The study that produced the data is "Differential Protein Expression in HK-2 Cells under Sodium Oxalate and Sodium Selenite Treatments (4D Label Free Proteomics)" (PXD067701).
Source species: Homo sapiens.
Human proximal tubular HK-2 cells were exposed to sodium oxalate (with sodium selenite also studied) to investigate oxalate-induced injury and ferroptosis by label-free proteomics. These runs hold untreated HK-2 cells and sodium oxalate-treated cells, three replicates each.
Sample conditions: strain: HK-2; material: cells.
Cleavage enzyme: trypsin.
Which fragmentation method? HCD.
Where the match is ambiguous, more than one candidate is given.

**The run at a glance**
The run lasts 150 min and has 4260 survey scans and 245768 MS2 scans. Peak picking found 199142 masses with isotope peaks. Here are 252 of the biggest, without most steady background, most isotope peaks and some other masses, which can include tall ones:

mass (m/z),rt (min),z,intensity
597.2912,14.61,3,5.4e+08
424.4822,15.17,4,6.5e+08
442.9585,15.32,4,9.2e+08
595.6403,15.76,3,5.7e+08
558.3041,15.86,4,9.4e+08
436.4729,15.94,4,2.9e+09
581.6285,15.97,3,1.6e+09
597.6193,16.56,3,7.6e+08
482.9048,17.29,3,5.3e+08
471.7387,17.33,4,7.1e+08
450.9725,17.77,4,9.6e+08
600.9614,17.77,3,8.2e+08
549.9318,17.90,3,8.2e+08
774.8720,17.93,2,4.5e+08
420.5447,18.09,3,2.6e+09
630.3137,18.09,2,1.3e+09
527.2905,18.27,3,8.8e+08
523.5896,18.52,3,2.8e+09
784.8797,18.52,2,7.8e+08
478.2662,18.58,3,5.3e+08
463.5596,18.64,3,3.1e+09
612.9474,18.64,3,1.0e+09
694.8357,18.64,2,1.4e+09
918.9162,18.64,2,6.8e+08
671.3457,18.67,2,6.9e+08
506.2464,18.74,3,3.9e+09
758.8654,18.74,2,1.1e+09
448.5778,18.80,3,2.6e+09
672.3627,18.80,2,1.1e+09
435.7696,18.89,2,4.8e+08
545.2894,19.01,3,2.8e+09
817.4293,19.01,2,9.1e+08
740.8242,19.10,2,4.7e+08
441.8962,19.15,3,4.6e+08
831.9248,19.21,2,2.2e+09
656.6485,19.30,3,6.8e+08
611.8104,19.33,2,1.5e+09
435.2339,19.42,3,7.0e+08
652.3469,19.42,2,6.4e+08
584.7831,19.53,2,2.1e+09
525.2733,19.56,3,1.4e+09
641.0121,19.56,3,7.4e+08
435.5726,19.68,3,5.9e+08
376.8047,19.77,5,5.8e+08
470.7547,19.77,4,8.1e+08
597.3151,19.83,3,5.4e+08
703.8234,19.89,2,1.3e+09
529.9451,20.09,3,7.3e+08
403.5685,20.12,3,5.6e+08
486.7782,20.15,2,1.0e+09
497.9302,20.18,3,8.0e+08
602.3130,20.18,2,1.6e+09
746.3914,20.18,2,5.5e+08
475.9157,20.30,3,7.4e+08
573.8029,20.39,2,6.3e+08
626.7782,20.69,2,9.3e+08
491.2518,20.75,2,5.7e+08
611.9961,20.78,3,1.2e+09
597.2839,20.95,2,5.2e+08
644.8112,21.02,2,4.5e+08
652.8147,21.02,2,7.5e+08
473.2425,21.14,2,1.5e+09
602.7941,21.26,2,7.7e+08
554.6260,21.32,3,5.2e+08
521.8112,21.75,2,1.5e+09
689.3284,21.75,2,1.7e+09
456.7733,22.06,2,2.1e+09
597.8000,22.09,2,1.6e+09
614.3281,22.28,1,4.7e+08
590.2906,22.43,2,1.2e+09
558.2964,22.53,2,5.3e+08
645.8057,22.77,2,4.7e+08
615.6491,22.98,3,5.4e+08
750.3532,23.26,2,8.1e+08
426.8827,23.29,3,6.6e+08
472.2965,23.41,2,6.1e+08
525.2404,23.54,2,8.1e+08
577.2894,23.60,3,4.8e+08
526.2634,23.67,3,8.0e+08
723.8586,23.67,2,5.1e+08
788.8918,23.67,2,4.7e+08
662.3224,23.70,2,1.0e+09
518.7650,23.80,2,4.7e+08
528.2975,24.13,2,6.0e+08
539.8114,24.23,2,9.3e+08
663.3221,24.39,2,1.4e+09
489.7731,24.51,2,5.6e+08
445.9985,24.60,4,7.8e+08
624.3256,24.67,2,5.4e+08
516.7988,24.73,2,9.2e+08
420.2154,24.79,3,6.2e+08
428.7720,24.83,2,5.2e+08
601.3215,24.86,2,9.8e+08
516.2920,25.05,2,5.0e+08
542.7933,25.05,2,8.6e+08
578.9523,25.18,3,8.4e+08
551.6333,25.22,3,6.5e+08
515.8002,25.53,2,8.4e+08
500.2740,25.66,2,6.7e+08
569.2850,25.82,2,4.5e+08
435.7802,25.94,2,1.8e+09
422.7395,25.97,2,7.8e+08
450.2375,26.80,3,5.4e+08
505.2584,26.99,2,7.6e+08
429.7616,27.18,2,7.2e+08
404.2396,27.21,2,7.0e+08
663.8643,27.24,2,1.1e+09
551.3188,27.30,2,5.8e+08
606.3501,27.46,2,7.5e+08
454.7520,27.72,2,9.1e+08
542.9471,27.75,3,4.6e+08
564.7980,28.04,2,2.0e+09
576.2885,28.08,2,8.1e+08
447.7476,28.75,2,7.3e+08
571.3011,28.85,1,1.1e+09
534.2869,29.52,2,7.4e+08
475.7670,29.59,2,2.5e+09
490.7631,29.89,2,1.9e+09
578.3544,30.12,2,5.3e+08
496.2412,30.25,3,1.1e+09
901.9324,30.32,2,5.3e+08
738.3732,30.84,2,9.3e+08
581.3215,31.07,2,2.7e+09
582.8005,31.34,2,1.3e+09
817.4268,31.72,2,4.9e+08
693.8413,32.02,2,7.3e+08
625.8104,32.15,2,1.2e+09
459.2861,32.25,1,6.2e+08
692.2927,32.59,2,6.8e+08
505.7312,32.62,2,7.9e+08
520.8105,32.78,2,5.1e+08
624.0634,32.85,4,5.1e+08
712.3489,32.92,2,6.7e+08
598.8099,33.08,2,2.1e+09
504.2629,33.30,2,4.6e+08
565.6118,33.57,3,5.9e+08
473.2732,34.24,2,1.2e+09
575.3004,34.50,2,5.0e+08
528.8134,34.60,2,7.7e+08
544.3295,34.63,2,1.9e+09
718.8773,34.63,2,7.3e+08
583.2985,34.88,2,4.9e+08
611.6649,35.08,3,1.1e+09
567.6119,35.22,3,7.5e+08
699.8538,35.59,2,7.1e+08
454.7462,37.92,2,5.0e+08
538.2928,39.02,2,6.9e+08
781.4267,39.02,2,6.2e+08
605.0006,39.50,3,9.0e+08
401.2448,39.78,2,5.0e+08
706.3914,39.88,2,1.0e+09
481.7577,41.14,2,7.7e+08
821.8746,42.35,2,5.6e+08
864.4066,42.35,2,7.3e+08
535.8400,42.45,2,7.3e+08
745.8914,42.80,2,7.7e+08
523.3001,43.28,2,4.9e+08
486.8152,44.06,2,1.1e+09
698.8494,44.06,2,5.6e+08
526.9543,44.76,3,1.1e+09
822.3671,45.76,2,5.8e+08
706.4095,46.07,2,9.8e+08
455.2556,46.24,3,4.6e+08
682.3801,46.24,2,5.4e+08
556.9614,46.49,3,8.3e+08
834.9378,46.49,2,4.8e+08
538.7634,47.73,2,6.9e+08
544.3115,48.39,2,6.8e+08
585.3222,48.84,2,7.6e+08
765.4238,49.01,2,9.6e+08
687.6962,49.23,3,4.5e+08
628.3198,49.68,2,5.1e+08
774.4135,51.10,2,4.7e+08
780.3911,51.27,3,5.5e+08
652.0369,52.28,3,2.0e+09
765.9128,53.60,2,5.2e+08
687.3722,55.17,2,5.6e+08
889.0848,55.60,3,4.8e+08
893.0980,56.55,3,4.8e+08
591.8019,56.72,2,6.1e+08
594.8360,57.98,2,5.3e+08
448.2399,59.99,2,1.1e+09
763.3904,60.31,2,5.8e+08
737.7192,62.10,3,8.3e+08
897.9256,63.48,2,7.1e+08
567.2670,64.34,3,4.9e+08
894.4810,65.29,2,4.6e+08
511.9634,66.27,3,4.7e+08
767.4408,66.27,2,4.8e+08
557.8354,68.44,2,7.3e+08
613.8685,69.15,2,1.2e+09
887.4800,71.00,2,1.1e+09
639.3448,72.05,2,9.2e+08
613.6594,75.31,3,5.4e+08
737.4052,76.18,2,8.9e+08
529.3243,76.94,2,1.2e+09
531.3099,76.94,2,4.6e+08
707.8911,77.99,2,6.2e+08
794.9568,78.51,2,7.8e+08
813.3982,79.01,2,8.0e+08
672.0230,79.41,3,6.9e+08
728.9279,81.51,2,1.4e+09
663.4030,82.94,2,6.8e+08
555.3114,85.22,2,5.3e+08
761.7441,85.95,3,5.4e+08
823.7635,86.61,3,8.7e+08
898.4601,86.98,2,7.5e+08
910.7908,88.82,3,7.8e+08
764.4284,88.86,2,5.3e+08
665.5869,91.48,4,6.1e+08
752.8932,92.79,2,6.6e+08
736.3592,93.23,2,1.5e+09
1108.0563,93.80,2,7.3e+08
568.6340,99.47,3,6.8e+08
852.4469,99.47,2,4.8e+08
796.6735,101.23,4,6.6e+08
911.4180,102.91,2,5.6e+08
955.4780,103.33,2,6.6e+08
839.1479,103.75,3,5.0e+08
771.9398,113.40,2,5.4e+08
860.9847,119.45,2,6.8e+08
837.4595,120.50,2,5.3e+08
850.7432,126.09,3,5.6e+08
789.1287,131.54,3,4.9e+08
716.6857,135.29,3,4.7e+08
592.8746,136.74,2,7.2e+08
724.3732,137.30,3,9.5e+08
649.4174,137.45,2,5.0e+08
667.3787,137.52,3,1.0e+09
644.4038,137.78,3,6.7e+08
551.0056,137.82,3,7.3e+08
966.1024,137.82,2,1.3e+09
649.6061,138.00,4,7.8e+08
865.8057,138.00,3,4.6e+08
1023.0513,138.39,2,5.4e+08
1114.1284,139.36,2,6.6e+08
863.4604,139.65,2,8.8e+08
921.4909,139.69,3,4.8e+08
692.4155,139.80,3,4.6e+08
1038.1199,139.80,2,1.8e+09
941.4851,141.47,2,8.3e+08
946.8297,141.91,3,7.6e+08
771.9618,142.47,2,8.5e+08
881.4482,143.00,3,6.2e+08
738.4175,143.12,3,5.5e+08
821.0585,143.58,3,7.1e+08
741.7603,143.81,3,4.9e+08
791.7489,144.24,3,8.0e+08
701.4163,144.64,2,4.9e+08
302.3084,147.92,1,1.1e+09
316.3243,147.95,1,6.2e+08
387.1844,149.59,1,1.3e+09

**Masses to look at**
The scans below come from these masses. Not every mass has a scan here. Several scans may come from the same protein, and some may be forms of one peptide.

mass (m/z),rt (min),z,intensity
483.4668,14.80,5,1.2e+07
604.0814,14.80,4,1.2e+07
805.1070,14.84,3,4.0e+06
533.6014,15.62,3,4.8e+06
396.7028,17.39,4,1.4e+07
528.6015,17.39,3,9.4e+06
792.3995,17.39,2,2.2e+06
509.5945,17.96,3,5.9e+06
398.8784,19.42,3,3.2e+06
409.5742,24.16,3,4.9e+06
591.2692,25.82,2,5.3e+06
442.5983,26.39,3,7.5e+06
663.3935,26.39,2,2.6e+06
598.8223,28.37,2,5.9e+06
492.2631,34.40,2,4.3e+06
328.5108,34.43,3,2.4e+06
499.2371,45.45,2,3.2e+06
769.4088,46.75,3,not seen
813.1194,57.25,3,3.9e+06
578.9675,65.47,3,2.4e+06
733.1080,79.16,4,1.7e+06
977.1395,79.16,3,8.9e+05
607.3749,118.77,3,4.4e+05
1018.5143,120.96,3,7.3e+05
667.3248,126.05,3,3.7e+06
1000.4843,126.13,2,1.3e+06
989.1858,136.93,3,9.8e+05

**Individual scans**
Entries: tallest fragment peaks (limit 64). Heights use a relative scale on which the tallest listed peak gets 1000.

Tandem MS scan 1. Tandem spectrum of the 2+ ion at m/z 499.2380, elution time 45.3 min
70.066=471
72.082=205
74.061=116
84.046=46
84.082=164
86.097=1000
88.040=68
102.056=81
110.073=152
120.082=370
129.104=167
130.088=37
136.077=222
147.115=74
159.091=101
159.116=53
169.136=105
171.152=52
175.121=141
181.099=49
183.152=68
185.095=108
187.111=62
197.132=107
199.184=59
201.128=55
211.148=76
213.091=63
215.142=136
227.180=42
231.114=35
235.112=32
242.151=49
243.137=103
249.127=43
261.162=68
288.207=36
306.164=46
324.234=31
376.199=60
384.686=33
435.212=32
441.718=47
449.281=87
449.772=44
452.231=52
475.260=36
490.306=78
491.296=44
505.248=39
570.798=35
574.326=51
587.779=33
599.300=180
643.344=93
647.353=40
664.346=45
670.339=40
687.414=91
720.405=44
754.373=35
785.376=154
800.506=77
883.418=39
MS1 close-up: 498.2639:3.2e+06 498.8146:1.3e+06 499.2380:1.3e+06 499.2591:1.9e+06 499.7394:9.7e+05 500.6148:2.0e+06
Best candidate: DPWFNYR - 0.85
Peak assignments:
imm. P	70.07
a1	88.04
imm. F	120.08
imm. Y	136.08
imm. W	159.09
y1	175.12
a2	185.10
b2	213.09
y5-NH3++	384.69
y6++	441.72
y3	452.23
y4	599.30
y5	785.38

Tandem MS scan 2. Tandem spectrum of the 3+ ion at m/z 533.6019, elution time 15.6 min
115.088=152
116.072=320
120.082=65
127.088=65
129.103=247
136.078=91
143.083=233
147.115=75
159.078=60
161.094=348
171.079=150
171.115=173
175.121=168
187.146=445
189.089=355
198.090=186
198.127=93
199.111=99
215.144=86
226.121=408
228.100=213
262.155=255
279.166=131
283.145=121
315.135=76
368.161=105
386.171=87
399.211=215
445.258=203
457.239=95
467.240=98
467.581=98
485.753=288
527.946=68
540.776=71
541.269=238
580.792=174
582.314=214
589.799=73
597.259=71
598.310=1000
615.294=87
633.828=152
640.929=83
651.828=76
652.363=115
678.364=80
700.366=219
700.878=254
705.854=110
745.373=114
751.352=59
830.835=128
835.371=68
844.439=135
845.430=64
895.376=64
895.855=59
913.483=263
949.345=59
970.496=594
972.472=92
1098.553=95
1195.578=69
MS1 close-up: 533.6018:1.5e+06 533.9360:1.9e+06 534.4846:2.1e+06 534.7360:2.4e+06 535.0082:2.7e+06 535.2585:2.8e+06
Best candidate: STGSAPQGPAYHGVNR - 0.99
Peak assignments:
imm. Y	136.08
int(TG)	159.08
a2	161.09
b2-H2O	171.08
y1	175.12
b2	189.09
int(PQ-CO)	198.13
int(PQ)	226.12
b3-H2O	228.10
y5-NH3++	283.15
b4-H2O	315.14
b5-H2O	386.17
y4	445.26
y8++	457.24
y9++	485.75
y10-NH3++	541.27
y5	582.31
y11-NH3++	589.80
y11++	598.31
y12++	633.83
y14++	705.85
y6	745.37
y8	913.48
y9	970.50
y10	1098.55

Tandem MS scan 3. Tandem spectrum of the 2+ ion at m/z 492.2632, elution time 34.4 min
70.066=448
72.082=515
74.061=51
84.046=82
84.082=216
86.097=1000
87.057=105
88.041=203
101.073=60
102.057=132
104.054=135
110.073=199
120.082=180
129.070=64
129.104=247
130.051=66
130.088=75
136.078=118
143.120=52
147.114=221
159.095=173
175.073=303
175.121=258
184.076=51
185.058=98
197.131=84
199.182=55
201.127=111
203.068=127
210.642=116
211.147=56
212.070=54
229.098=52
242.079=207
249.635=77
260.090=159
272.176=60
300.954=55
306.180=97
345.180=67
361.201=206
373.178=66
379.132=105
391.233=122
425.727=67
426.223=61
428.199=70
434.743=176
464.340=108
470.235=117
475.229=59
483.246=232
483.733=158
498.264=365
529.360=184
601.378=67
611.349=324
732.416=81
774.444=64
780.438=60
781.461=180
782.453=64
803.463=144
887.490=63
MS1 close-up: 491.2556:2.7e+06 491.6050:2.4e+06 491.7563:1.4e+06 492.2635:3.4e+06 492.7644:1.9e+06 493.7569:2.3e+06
Best candidate: DSGLLHWR - 0.99
Peak assignments:
imm. L/I	86.10
a1	88.04
imm. H	110.07
imm. W	159.10
a2	175.07
y1	175.12
b2-H2O	185.06
b2	203.07
b3-H2O	242.08
b3	260.09
y4++	306.18
a4	345.18
y2	361.20
b4	373.18
y6++	391.23
y7++	434.74
parent-H2O++	483.25
y3	498.26
y4	611.35
y6	781.46

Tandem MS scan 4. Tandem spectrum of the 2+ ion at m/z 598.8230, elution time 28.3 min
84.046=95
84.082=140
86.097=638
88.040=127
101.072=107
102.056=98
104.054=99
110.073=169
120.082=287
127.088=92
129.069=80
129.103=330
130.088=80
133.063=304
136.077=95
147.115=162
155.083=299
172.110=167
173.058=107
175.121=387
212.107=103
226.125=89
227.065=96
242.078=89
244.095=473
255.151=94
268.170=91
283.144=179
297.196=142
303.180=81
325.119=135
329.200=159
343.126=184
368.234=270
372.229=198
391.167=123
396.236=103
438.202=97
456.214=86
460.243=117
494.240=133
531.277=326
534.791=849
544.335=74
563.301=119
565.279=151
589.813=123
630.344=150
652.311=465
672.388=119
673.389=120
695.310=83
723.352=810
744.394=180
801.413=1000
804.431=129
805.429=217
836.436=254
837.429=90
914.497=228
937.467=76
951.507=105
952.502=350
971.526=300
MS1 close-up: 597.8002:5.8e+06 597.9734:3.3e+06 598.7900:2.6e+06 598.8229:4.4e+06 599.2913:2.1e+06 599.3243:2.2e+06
Best candidate: AGPGLGNVAMGPR - 0.99
Peak assignments:
imm. L/I	86.10
a2	101.07
imm. M	104.05
b2	129.07
y1	175.12
int(GPG)	212.11
b3	226.13
y2-NH3	255.15
int(PGL)	268.17
b4	283.14
y3	329.20
y4	460.24
y5	531.28
y11++	534.79
y12++	563.30
parent-H2O++	589.81
y6	630.34
y7	744.39
y8	801.41
y9	914.50
y10	971.53

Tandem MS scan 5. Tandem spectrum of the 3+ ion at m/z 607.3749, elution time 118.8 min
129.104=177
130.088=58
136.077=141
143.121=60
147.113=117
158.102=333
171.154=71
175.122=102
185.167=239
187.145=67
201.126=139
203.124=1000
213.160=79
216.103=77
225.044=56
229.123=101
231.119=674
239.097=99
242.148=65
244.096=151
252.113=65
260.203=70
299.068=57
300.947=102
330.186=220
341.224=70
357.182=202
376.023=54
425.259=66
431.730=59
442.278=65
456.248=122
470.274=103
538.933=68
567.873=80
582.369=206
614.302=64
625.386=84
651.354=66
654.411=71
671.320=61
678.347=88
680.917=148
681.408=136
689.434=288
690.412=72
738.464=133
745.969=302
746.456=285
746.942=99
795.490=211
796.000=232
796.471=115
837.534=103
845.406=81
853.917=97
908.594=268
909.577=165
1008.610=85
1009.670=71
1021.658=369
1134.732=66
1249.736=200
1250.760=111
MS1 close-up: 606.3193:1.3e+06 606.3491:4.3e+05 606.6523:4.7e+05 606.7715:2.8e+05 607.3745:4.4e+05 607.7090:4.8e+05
Best candidate: MVVLQDILAVRPPQIK - 0.99
Peak assignments:
y1-H2O	129.10
y1-NH3	130.09
y1	147.11
a2	203.12
b2	231.12
b3	330.19
b4-H2O	425.26
int(VLQD)	456.25
y10++	567.87
y5	582.37
y11++	625.39
y6	738.46
y13++	745.97
y14++	795.49
y7	837.53
y9	1021.66
y10	1134.73

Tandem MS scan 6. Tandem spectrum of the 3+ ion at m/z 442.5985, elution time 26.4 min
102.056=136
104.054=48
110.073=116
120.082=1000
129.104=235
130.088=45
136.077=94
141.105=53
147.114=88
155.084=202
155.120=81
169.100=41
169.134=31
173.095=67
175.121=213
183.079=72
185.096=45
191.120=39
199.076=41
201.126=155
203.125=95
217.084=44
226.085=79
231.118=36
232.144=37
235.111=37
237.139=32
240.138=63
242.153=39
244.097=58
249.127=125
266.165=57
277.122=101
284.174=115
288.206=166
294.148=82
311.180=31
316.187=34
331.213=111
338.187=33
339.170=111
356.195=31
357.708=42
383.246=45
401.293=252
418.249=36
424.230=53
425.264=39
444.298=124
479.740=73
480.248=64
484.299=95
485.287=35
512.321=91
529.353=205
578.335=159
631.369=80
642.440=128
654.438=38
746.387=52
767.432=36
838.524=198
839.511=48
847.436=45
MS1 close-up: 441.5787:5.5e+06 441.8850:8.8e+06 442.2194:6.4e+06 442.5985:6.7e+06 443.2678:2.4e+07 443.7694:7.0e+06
Best candidate: VMEKPSPLLVGR - 0.90
Peak assignments:
imm. E	102.06
imm. M	104.05
y1	175.12
a2	203.13
b2	231.12
y2	232.14
y3	331.21
y4	444.30
y6	654.44
y8	838.52

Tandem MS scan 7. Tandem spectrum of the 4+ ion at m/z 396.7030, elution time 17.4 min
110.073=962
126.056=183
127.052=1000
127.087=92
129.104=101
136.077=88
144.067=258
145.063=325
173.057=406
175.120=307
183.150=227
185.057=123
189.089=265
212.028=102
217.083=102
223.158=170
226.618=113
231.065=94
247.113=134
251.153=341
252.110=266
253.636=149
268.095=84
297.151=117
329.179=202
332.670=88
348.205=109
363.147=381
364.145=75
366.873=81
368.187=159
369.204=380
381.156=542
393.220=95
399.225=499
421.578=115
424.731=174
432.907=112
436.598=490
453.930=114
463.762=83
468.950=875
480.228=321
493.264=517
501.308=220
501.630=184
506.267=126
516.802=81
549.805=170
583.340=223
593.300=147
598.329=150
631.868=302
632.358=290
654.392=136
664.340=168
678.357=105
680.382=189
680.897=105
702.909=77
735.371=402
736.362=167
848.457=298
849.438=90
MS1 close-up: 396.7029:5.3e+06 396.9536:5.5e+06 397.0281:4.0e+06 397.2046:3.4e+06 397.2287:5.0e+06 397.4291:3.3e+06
Best candidate: GDDTPLHLAASHGHR - 0.99
Peak assignments:
imm. H	110.07
a2	145.06
b2	173.06
y1	175.12
y4++	253.64
y5++	297.15
y9+++	329.18
y6++	332.67
int(PLH)	348.21
y10+++	366.87
y7++	368.19
y3	369.20
y11+++	399.23
y8++	424.73
y12+++	432.91
y9++	493.26
y4	506.27
y10++	549.81
y5	593.30
y11++	598.33
y6	664.34
y7	735.37
y8	848.46

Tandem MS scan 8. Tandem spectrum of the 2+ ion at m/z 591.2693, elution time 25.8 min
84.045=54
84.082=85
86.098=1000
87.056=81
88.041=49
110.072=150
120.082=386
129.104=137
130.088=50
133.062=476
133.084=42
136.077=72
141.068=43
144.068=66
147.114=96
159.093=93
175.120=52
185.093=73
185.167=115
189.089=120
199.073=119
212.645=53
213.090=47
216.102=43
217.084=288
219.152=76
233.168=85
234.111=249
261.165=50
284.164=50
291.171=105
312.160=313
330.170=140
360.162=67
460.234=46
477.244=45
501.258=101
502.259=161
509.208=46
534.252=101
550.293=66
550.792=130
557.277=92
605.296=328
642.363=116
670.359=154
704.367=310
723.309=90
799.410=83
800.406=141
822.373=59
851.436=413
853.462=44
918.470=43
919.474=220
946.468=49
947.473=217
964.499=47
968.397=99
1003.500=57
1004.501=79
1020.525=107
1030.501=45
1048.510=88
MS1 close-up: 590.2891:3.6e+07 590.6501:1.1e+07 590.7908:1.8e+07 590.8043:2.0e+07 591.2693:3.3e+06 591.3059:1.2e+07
Best candidate: DPFVVDC(cam)SDK - 0.75
Peak assignments:
imm. K-NH3	84.08
a1	88.04
imm. F	120.08
y1-H2O	129.10
y1-NH3	130.09
y1	147.11
a2	185.09
b2	213.09
b3	360.16
y4	509.21
y6	723.31
y7	822.37

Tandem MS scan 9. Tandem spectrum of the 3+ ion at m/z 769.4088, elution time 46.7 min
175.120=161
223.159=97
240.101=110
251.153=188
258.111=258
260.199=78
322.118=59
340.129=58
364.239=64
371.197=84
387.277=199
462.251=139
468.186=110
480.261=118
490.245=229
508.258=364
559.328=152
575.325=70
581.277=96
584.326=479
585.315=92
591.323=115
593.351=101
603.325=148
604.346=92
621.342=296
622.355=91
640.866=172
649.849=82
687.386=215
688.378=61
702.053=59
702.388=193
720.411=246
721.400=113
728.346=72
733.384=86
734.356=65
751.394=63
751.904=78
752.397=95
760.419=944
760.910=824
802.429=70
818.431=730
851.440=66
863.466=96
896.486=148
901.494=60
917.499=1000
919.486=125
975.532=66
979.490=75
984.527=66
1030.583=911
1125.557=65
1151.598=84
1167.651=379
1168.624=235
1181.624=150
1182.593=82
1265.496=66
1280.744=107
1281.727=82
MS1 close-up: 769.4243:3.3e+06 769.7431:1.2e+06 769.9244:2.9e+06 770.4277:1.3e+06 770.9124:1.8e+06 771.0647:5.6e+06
Best candidate: DSHQLFIGNLPHEVDKSELK - 0.65
Peak assignments:
y2	260.20
b3-H2O	322.12
b3	340.13
b4	468.19
b5	581.28
y10++	591.32
y18+++	702.05
b6	728.35
y13++	733.38
y15++	863.47
y17-NH3++	975.53
b10	1125.56
y10	1181.62

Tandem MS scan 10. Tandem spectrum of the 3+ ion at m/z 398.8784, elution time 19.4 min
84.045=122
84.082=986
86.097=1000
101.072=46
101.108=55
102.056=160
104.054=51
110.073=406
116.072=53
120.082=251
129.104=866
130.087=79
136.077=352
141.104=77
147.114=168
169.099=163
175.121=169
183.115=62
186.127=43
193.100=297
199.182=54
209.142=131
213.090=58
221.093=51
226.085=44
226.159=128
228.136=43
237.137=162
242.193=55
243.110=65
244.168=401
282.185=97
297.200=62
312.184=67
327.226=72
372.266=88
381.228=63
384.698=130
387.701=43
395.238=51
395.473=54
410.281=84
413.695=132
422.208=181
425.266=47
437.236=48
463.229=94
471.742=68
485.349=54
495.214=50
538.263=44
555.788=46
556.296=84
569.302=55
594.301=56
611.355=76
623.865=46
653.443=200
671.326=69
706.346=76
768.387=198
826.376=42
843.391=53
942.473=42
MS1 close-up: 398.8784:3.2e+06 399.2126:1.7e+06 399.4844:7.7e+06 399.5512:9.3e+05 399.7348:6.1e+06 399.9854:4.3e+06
Best candidate: LNQAPDMLHR - 0.90
Peak assignments:
imm. Q-NH3	84.05
imm. L/I	86.10
imm. Q	101.07
imm. M	104.05
imm. H	110.07
y1	175.12
b2	228.14
y2	312.18
y6++	384.70
y3	425.27
y4	556.30
y5	671.33
y6	768.39

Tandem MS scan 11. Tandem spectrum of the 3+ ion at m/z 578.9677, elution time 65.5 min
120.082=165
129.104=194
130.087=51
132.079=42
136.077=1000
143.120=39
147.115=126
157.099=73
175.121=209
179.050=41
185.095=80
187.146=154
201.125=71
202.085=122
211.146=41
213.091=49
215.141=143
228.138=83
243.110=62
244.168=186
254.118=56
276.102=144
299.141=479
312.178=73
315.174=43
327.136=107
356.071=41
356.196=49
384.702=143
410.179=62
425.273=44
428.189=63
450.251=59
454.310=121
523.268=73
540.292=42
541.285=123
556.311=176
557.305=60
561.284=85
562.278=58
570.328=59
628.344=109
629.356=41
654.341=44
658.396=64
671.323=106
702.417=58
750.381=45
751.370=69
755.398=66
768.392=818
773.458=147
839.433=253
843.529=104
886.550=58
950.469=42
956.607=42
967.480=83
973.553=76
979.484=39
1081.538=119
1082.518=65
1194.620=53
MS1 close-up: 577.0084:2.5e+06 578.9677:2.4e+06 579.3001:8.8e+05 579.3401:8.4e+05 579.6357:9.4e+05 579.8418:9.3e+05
Relative to scan 10, the neutral mass is about 540.27 Da heavier. Recurring here: scan 10's y1, y2, y3, y5 and y6++. Moved by the same mass: scan 10's b2 to 768.39 (b6 here).
Best candidate: YYTLLNQAPDMLHR - 0.99
Peak assignments:
imm. Y	136.08
y1	175.12
int(PD-CO)	185.10
int(TL-CO)	187.15
int(PD)	213.09
int(TL)	215.14
int(LN)	228.14
int(NQ)	243.11
a2	299.14
y2	312.18
b2	327.14
int(LNQ)	356.20
y6++	384.70
b3-H2O	410.18
y3	425.27
b3	428.19
b4-H2O	523.27
y4	556.31
b5	654.34
y5	671.32
b6-H2O	750.38
b6-NH3	751.37
b6	768.39
y7	839.43
b8-NH3	950.47
b8	967.48
y9	1081.54
y10	1194.62

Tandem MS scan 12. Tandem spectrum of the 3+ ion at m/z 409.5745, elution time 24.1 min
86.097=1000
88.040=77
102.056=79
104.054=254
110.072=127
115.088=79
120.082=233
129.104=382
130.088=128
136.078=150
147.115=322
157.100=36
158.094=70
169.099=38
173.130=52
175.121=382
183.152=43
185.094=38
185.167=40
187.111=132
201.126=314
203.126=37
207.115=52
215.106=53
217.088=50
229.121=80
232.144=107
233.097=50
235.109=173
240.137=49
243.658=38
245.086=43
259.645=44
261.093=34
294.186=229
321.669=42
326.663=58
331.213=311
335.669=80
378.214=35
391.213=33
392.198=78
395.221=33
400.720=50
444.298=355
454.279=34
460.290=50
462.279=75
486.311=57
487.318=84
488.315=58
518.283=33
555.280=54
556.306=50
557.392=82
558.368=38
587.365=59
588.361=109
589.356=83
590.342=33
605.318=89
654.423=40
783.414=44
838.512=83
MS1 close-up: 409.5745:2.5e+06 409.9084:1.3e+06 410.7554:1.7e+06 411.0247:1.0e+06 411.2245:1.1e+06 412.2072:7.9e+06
Compared with scan 6, this peptide measures about 99.07 Da lighter. Shared peaks include scan 6's y1, y2, y3, y4 and y8.
Best candidate: MEKPSPLLVGR - 0.99
Peak assignments:
imm. L/I	86.10
imm. E	102.06
imm. M	104.05
int(VG-CO)	129.10
int(VG)	157.10
y1-NH3	158.09
y1	175.12
int(PS)	185.09
y2	232.14
a2	233.10
b4-NH3++	235.11
b2	261.09
b6-H2O++	326.66
y3	331.21
b6++	335.67
y4	444.30
b10-NH3++	518.28
y5	557.39
b7	783.41
y8	838.51

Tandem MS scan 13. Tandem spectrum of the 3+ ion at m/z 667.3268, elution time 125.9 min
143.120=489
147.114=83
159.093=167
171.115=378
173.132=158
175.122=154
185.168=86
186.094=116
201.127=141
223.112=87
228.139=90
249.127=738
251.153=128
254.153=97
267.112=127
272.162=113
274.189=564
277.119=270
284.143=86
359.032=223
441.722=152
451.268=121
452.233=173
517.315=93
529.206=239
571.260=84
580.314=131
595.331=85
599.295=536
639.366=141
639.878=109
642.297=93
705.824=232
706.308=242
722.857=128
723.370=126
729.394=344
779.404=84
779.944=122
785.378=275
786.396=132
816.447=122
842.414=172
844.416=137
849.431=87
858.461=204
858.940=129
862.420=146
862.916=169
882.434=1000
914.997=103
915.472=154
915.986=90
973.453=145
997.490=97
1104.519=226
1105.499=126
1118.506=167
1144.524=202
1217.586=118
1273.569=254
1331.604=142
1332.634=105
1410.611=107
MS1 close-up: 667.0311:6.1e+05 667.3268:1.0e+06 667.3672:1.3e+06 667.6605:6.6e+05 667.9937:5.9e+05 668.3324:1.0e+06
Relative to scan 1, this peptide measures about 1002.50 Da heavier. Recurring here: scan 1's y1, y3, y4, y5 and y6++.
Best candidate: FESIIHEFDPWFNYR - 0.99
Peak assignments:
imm. W	159.09
y1	175.12
a2	249.13
b2	277.12
y6++	441.72
int(SIIH)	451.27
y3	452.23
int(HEFD)	529.21
y4	599.30
y10++	705.82
y5	785.38
y13++	862.42
y13++ isotope	862.92
y6	882.43
b9	1118.51
y8	1144.52
y9	1273.57
y10	1410.61
Another precursor seems to contribute: AVLGTLLNLMEDPDKDVR (3+), giving b2 171.12, y2 274.19, y4 517.32, y6 729.39, y7 844.42, y10 1217.59

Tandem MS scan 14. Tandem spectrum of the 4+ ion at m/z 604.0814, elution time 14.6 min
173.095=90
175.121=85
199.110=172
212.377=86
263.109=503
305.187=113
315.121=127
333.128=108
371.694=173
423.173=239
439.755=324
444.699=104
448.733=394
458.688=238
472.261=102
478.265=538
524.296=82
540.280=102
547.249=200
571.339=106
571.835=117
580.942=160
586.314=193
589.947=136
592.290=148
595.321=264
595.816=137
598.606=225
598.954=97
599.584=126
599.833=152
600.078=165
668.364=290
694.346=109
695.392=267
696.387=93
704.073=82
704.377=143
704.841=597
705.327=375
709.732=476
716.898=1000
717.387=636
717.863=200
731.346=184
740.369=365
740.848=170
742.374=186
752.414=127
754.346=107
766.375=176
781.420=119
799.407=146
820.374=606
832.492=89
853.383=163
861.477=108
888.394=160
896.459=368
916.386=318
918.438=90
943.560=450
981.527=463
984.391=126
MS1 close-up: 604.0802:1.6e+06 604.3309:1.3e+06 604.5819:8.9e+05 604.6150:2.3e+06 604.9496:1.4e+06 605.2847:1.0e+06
Best candidate: ASQPRPESKPESQIPPQRPQR - 0.99
Peak assignments:
y1	175.12
y7++	439.76
y12+++	478.27
b5	540.28
y10-NH3++	595.32
parent-H2O++++	599.58
parent-NH3++++	599.83
y11++	668.36
int(PRPESK)	695.39
b19+++	704.38
y18+++	709.73
y12++	716.90
y19+++	752.41
b7	766.38
y20+++	781.42
y7-NH3	861.48
b9	981.53

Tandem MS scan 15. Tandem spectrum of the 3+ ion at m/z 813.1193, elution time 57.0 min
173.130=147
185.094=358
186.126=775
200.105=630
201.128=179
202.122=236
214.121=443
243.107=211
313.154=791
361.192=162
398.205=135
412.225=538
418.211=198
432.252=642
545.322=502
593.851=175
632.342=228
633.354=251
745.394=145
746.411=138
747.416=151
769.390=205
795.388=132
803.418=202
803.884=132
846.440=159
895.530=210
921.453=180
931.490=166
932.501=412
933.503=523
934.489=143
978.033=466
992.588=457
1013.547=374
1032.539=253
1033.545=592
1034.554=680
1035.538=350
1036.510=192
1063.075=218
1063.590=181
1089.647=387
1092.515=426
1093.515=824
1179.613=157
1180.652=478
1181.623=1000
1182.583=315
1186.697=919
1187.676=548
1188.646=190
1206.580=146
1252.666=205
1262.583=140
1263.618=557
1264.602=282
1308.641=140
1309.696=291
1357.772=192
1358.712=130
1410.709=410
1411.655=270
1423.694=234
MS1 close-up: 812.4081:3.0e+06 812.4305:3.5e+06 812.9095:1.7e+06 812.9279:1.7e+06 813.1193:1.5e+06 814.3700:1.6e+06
Best candidate: (ac)-AAQVAPAAASSLGNPPPPPPSELKK - 0.90
Peak assignments:
b2	185.09
int(AAA)	214.12
b3	313.15
int(PAAAS)	398.21
b4	412.23
y10++	545.32
y11++	593.85
b7-H2O	633.35
y8	895.53
y20++	978.03
y9	992.59
y21++	1013.55
y22++	1063.08
y10	1089.65
y11	1186.70
y13	1357.77

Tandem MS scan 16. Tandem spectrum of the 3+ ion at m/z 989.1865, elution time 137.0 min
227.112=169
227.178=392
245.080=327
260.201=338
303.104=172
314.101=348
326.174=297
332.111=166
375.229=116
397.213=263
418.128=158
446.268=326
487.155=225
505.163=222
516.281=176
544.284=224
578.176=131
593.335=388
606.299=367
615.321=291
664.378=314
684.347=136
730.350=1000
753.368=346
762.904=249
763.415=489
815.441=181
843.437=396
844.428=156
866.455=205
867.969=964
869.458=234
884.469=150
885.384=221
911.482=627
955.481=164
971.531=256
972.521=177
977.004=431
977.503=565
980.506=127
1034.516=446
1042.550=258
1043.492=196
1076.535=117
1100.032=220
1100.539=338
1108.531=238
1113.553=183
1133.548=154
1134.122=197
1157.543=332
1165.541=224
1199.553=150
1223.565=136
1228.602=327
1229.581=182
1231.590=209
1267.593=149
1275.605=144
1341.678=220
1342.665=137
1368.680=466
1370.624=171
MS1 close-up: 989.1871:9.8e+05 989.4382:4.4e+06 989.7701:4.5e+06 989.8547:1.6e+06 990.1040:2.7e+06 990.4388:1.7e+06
Best candidate: LLVPVNDADSADISTLLDASATLEEGHAK - 0.60
Peak assignments:
b2	227.18
y17-H2O++	869.46
y9	955.48
y11	1113.55
y23++	1165.54
y12	1228.60
y13	1341.68

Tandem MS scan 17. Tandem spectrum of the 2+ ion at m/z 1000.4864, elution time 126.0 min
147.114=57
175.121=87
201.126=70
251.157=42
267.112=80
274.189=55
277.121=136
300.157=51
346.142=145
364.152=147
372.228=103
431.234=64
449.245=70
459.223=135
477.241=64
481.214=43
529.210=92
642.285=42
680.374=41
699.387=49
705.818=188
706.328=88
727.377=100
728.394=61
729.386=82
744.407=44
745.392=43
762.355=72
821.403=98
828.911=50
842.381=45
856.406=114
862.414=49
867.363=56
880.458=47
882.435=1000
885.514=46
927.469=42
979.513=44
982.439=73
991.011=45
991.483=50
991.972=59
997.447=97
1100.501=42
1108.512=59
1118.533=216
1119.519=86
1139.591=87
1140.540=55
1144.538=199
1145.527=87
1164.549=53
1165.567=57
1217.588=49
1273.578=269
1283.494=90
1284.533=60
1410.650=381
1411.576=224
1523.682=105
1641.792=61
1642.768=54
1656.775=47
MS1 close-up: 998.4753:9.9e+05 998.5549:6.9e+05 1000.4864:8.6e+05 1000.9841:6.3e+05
The same neutral mass as scan 13, at another charge and at about the same time. The peaks in common include scan 13's b2, y1, y6, y8, y9, y10++ and y13++.
Best candidate: FESIIHEFDPWFNYR - 0.99
Peak assignments:
y1	175.12
int(SI)	201.13
int(HE)	267.11
b2	277.12
b3-H2O	346.14
b3	364.15
a4	449.25
b4-H2O	459.22
b4	477.24
int(HEFD)	529.21
a6	699.39
y10++	705.82
b6	727.38
y11++	762.36
b7	856.41
y13++	862.41
y6	882.44
parent-H2O++	991.48
parent-NH3++	991.97
y7	997.45
b9-H2O	1100.50
b9	1118.53
y8	1144.54
y9	1273.58
y10	1410.65
y11	1523.68

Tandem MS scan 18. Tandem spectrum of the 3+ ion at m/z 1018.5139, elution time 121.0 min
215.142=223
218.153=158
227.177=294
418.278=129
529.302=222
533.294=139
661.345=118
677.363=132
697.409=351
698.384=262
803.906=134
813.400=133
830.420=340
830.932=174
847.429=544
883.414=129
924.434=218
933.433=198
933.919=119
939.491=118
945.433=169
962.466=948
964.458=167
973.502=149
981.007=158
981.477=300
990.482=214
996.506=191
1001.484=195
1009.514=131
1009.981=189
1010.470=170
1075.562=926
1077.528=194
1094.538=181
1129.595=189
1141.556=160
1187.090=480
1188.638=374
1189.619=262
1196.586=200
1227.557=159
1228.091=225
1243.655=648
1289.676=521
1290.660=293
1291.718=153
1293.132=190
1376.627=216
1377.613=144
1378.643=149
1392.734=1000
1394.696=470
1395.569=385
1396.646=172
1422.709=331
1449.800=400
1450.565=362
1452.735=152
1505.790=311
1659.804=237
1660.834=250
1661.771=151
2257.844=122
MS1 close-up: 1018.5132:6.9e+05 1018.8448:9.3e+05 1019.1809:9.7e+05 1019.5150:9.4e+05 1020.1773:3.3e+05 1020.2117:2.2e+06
Best candidate: ILEDEPHSKDETPLC(cam)TLLDWQDSLAK - 0.90
Peak assignments:
y2	218.15
b2	227.18
y5	533.29
y6	661.35
y14++	830.42
y7	847.43
b16-H2O++	924.43
b16++	933.43
y8-NH3	945.43
y8	962.47
b17-NH3++	981.48
y9	1075.56
y10	1188.64
y11	1289.68
b12-H2O	1376.63
b12-NH3	1377.61

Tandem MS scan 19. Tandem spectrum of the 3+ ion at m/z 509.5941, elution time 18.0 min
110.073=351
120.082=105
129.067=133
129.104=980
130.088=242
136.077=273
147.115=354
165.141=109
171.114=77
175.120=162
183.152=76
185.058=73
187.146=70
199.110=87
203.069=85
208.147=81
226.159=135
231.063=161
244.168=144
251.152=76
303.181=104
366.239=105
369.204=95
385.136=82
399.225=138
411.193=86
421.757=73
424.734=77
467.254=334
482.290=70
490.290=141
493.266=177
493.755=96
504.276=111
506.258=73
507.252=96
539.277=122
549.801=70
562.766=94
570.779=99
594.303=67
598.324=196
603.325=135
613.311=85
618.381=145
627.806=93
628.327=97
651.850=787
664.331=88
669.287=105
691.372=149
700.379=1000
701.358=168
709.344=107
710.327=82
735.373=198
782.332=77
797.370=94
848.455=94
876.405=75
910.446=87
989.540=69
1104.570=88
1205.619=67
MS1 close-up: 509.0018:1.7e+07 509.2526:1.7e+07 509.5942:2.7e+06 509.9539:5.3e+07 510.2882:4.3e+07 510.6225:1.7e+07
Compared with scan 7, this peptide measures about 57.02 Da lighter. Recurring here: scan 7's y6, y7, y8, y8++, y9++, y10++, y11++ and y11+++.
Best candidate: DDTPLHLAASHGHR - 0.99
Peak assignments:
imm. H	110.07
y1	175.12
a2	203.07
b2	231.06
y3	369.20
y11+++	399.23
y8++	424.73
y9++	493.27
y4	506.26
y10++	549.80
b11-H2O++	570.78
y11++	598.32
y6	664.33
y7	735.37
y8	848.46

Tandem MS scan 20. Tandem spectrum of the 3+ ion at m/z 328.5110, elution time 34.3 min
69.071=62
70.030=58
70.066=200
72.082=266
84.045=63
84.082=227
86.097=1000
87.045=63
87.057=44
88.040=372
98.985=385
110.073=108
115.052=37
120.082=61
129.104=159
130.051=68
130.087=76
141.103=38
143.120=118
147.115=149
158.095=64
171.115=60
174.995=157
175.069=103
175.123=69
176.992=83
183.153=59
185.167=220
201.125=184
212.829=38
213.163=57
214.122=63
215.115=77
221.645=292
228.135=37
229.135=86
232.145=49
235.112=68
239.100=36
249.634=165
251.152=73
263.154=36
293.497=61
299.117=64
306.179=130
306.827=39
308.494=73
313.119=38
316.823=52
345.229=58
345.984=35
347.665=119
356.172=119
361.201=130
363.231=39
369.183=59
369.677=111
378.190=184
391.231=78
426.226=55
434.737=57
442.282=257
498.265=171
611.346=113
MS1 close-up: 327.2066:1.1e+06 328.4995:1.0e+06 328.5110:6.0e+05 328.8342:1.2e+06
Same neutral mass as scan 3, in a different charge state and at about the same time. Shared peaks include scan 3's y1, y2, y3, y4, y4++ and y6++.
Best candidate: DSGLLHWR - 0.75
Peak assignments:
imm. L/I	86.10
a1	88.04
imm. H	110.07
y1-NH3	158.10
a2	175.07
y1	175.12
y3++	249.63
y4++	306.18
y2	361.20
y6++	391.23
y7-NH3++	426.23
y3	498.27
y4	611.35

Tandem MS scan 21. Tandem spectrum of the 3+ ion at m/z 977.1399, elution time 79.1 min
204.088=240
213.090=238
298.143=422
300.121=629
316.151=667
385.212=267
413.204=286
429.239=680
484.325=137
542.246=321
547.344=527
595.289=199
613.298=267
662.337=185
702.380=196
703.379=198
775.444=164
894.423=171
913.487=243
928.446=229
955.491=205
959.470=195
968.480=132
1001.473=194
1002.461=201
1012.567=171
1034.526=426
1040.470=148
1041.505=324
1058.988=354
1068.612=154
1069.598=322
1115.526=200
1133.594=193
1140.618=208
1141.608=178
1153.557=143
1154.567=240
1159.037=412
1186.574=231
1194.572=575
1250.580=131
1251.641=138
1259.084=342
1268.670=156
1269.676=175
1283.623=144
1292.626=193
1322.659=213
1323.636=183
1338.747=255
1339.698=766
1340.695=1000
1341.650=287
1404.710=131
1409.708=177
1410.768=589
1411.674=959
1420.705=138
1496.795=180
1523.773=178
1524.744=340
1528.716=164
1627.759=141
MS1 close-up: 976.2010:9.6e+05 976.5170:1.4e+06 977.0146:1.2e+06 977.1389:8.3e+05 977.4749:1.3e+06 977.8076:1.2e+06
Best candidate: SPDLEASLDTLENNC(cam)HVGSDIDFRPK - 0.90
Peak assignments:
b3	300.12
int(SLD)	316.15
b4	413.20
b5	542.25
y4	547.34
y6	775.44
y15++	894.42
y17++	1001.47
y9	1034.53
y18++	1058.99
y19++	1115.53
y10	1133.59
y20++	1159.04
y21++	1194.57
y22-NH3++	1250.58
y22++	1259.08

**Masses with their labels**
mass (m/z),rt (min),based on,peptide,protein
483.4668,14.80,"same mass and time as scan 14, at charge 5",ASQPRPESKPESQIPPQRPQR,G3BP1
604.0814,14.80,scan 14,ASQPRPESKPESQIPPQRPQR,G3BP1
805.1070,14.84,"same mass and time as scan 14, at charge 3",ASQPRPESKPESQIPPQRPQR,G3BP1
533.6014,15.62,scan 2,STGSAPQGPAYHGVNR,ARID1A
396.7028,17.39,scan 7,GDDTPLHLAASHGHR,ILK
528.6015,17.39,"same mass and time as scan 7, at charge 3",GDDTPLHLAASHGHR,ILK
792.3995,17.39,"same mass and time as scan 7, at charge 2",GDDTPLHLAASHGHR,ILK
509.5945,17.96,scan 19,DDTPLHLAASHGHR,ILK
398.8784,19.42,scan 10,LNQAPDMLHR,G3BP1
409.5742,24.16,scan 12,MEKPSPLLVGR,G3BP1 (or a close relative)
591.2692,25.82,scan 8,DPFVVDC(cam)SDK (uncertain),"ARID1A, if the peptide is right"
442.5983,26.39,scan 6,VMEKPSPLLVGR,G3BP1 (or a close relative)
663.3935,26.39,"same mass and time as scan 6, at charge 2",VMEKPSPLLVGR,G3BP1 (or a close relative)
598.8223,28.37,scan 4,AGPGLGNVAMGPR,ARID1A
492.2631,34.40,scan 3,DSGLLHWR,ARID1A
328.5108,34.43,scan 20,DSGLLHWR (uncertain),"ARID1A, if the peptide is right"
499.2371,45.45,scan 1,DPWFNYR,STT3B
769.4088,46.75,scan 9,DSHQLFIGNLPHEVDKSELK (uncertain),"G3BP1, if the peptide is right"
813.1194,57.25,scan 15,(ac)-AAQVAPAAASSLGNPPPPPPSELKK,ARID1A
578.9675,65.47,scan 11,YYTLLNQAPDMLHR,G3BP1
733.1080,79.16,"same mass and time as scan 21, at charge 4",SPDLEASLDTLENNC(cam)HVGSDIDFRPK,CHAF1A
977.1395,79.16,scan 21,SPDLEASLDTLENNC(cam)HVGSDIDFRPK,CHAF1A
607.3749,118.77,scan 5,MVVLQDILAVRPPQIK,CHAF1A
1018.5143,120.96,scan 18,ILEDEPHSKDETPLC(cam)TLLDWQDSLAK,ARID1A
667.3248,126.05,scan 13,FESIIHEFDPWFNYR,STT3B
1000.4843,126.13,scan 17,FESIIHEFDPWFNYR,STT3B
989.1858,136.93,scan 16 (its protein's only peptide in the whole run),LLVPVNDADSADISTLLDASATLEEGHAK (uncertain),"TNFRSF10D, if the peptide is right (rests on one peptide)"

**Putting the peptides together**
- Scans 1, 13 and 17: 2 peptides of Dolichyl-diphosphooligosaccharide--protein glycosyltransferase subunit STT3B (STT3B, Q8TCJ2). These scans cover residues 95-109 of its 826 residues.
- Scans 2, 3, 4, 15 and 18: 5 peptides of AT-rich interactive domain-containing protein 1A (ARID1A, O14497). These scans cover residues 2-26, 1264-1276, 1513-1528, 1838-1845 and 1954-1979 of its 2285 residues. Scans 8 and 20 may belong here too.
- Scans 5 and 21: 2 peptides of Chromatin assembly factor 1 subunit A (CHAF1A, Q13111). These scans cover residues 65-90 and 239-254 of its 956 residues.
- Scans 6, 10, 11, 12 and 14: 5 peptides of Ras GTPase-activating protein-binding protein 1 (G3BP1, Q13283). These scans cover residues 2-13, 19-32 and 279-299 of its 466 residues. 2 of the peptides could also come from a close relative. Scan 9 may belong here too.
- Scans 7 and 19: 2 peptides of Scaffold protein ILK (ILK, Q13418). These scans cover residues 66-80 of its 452 residues.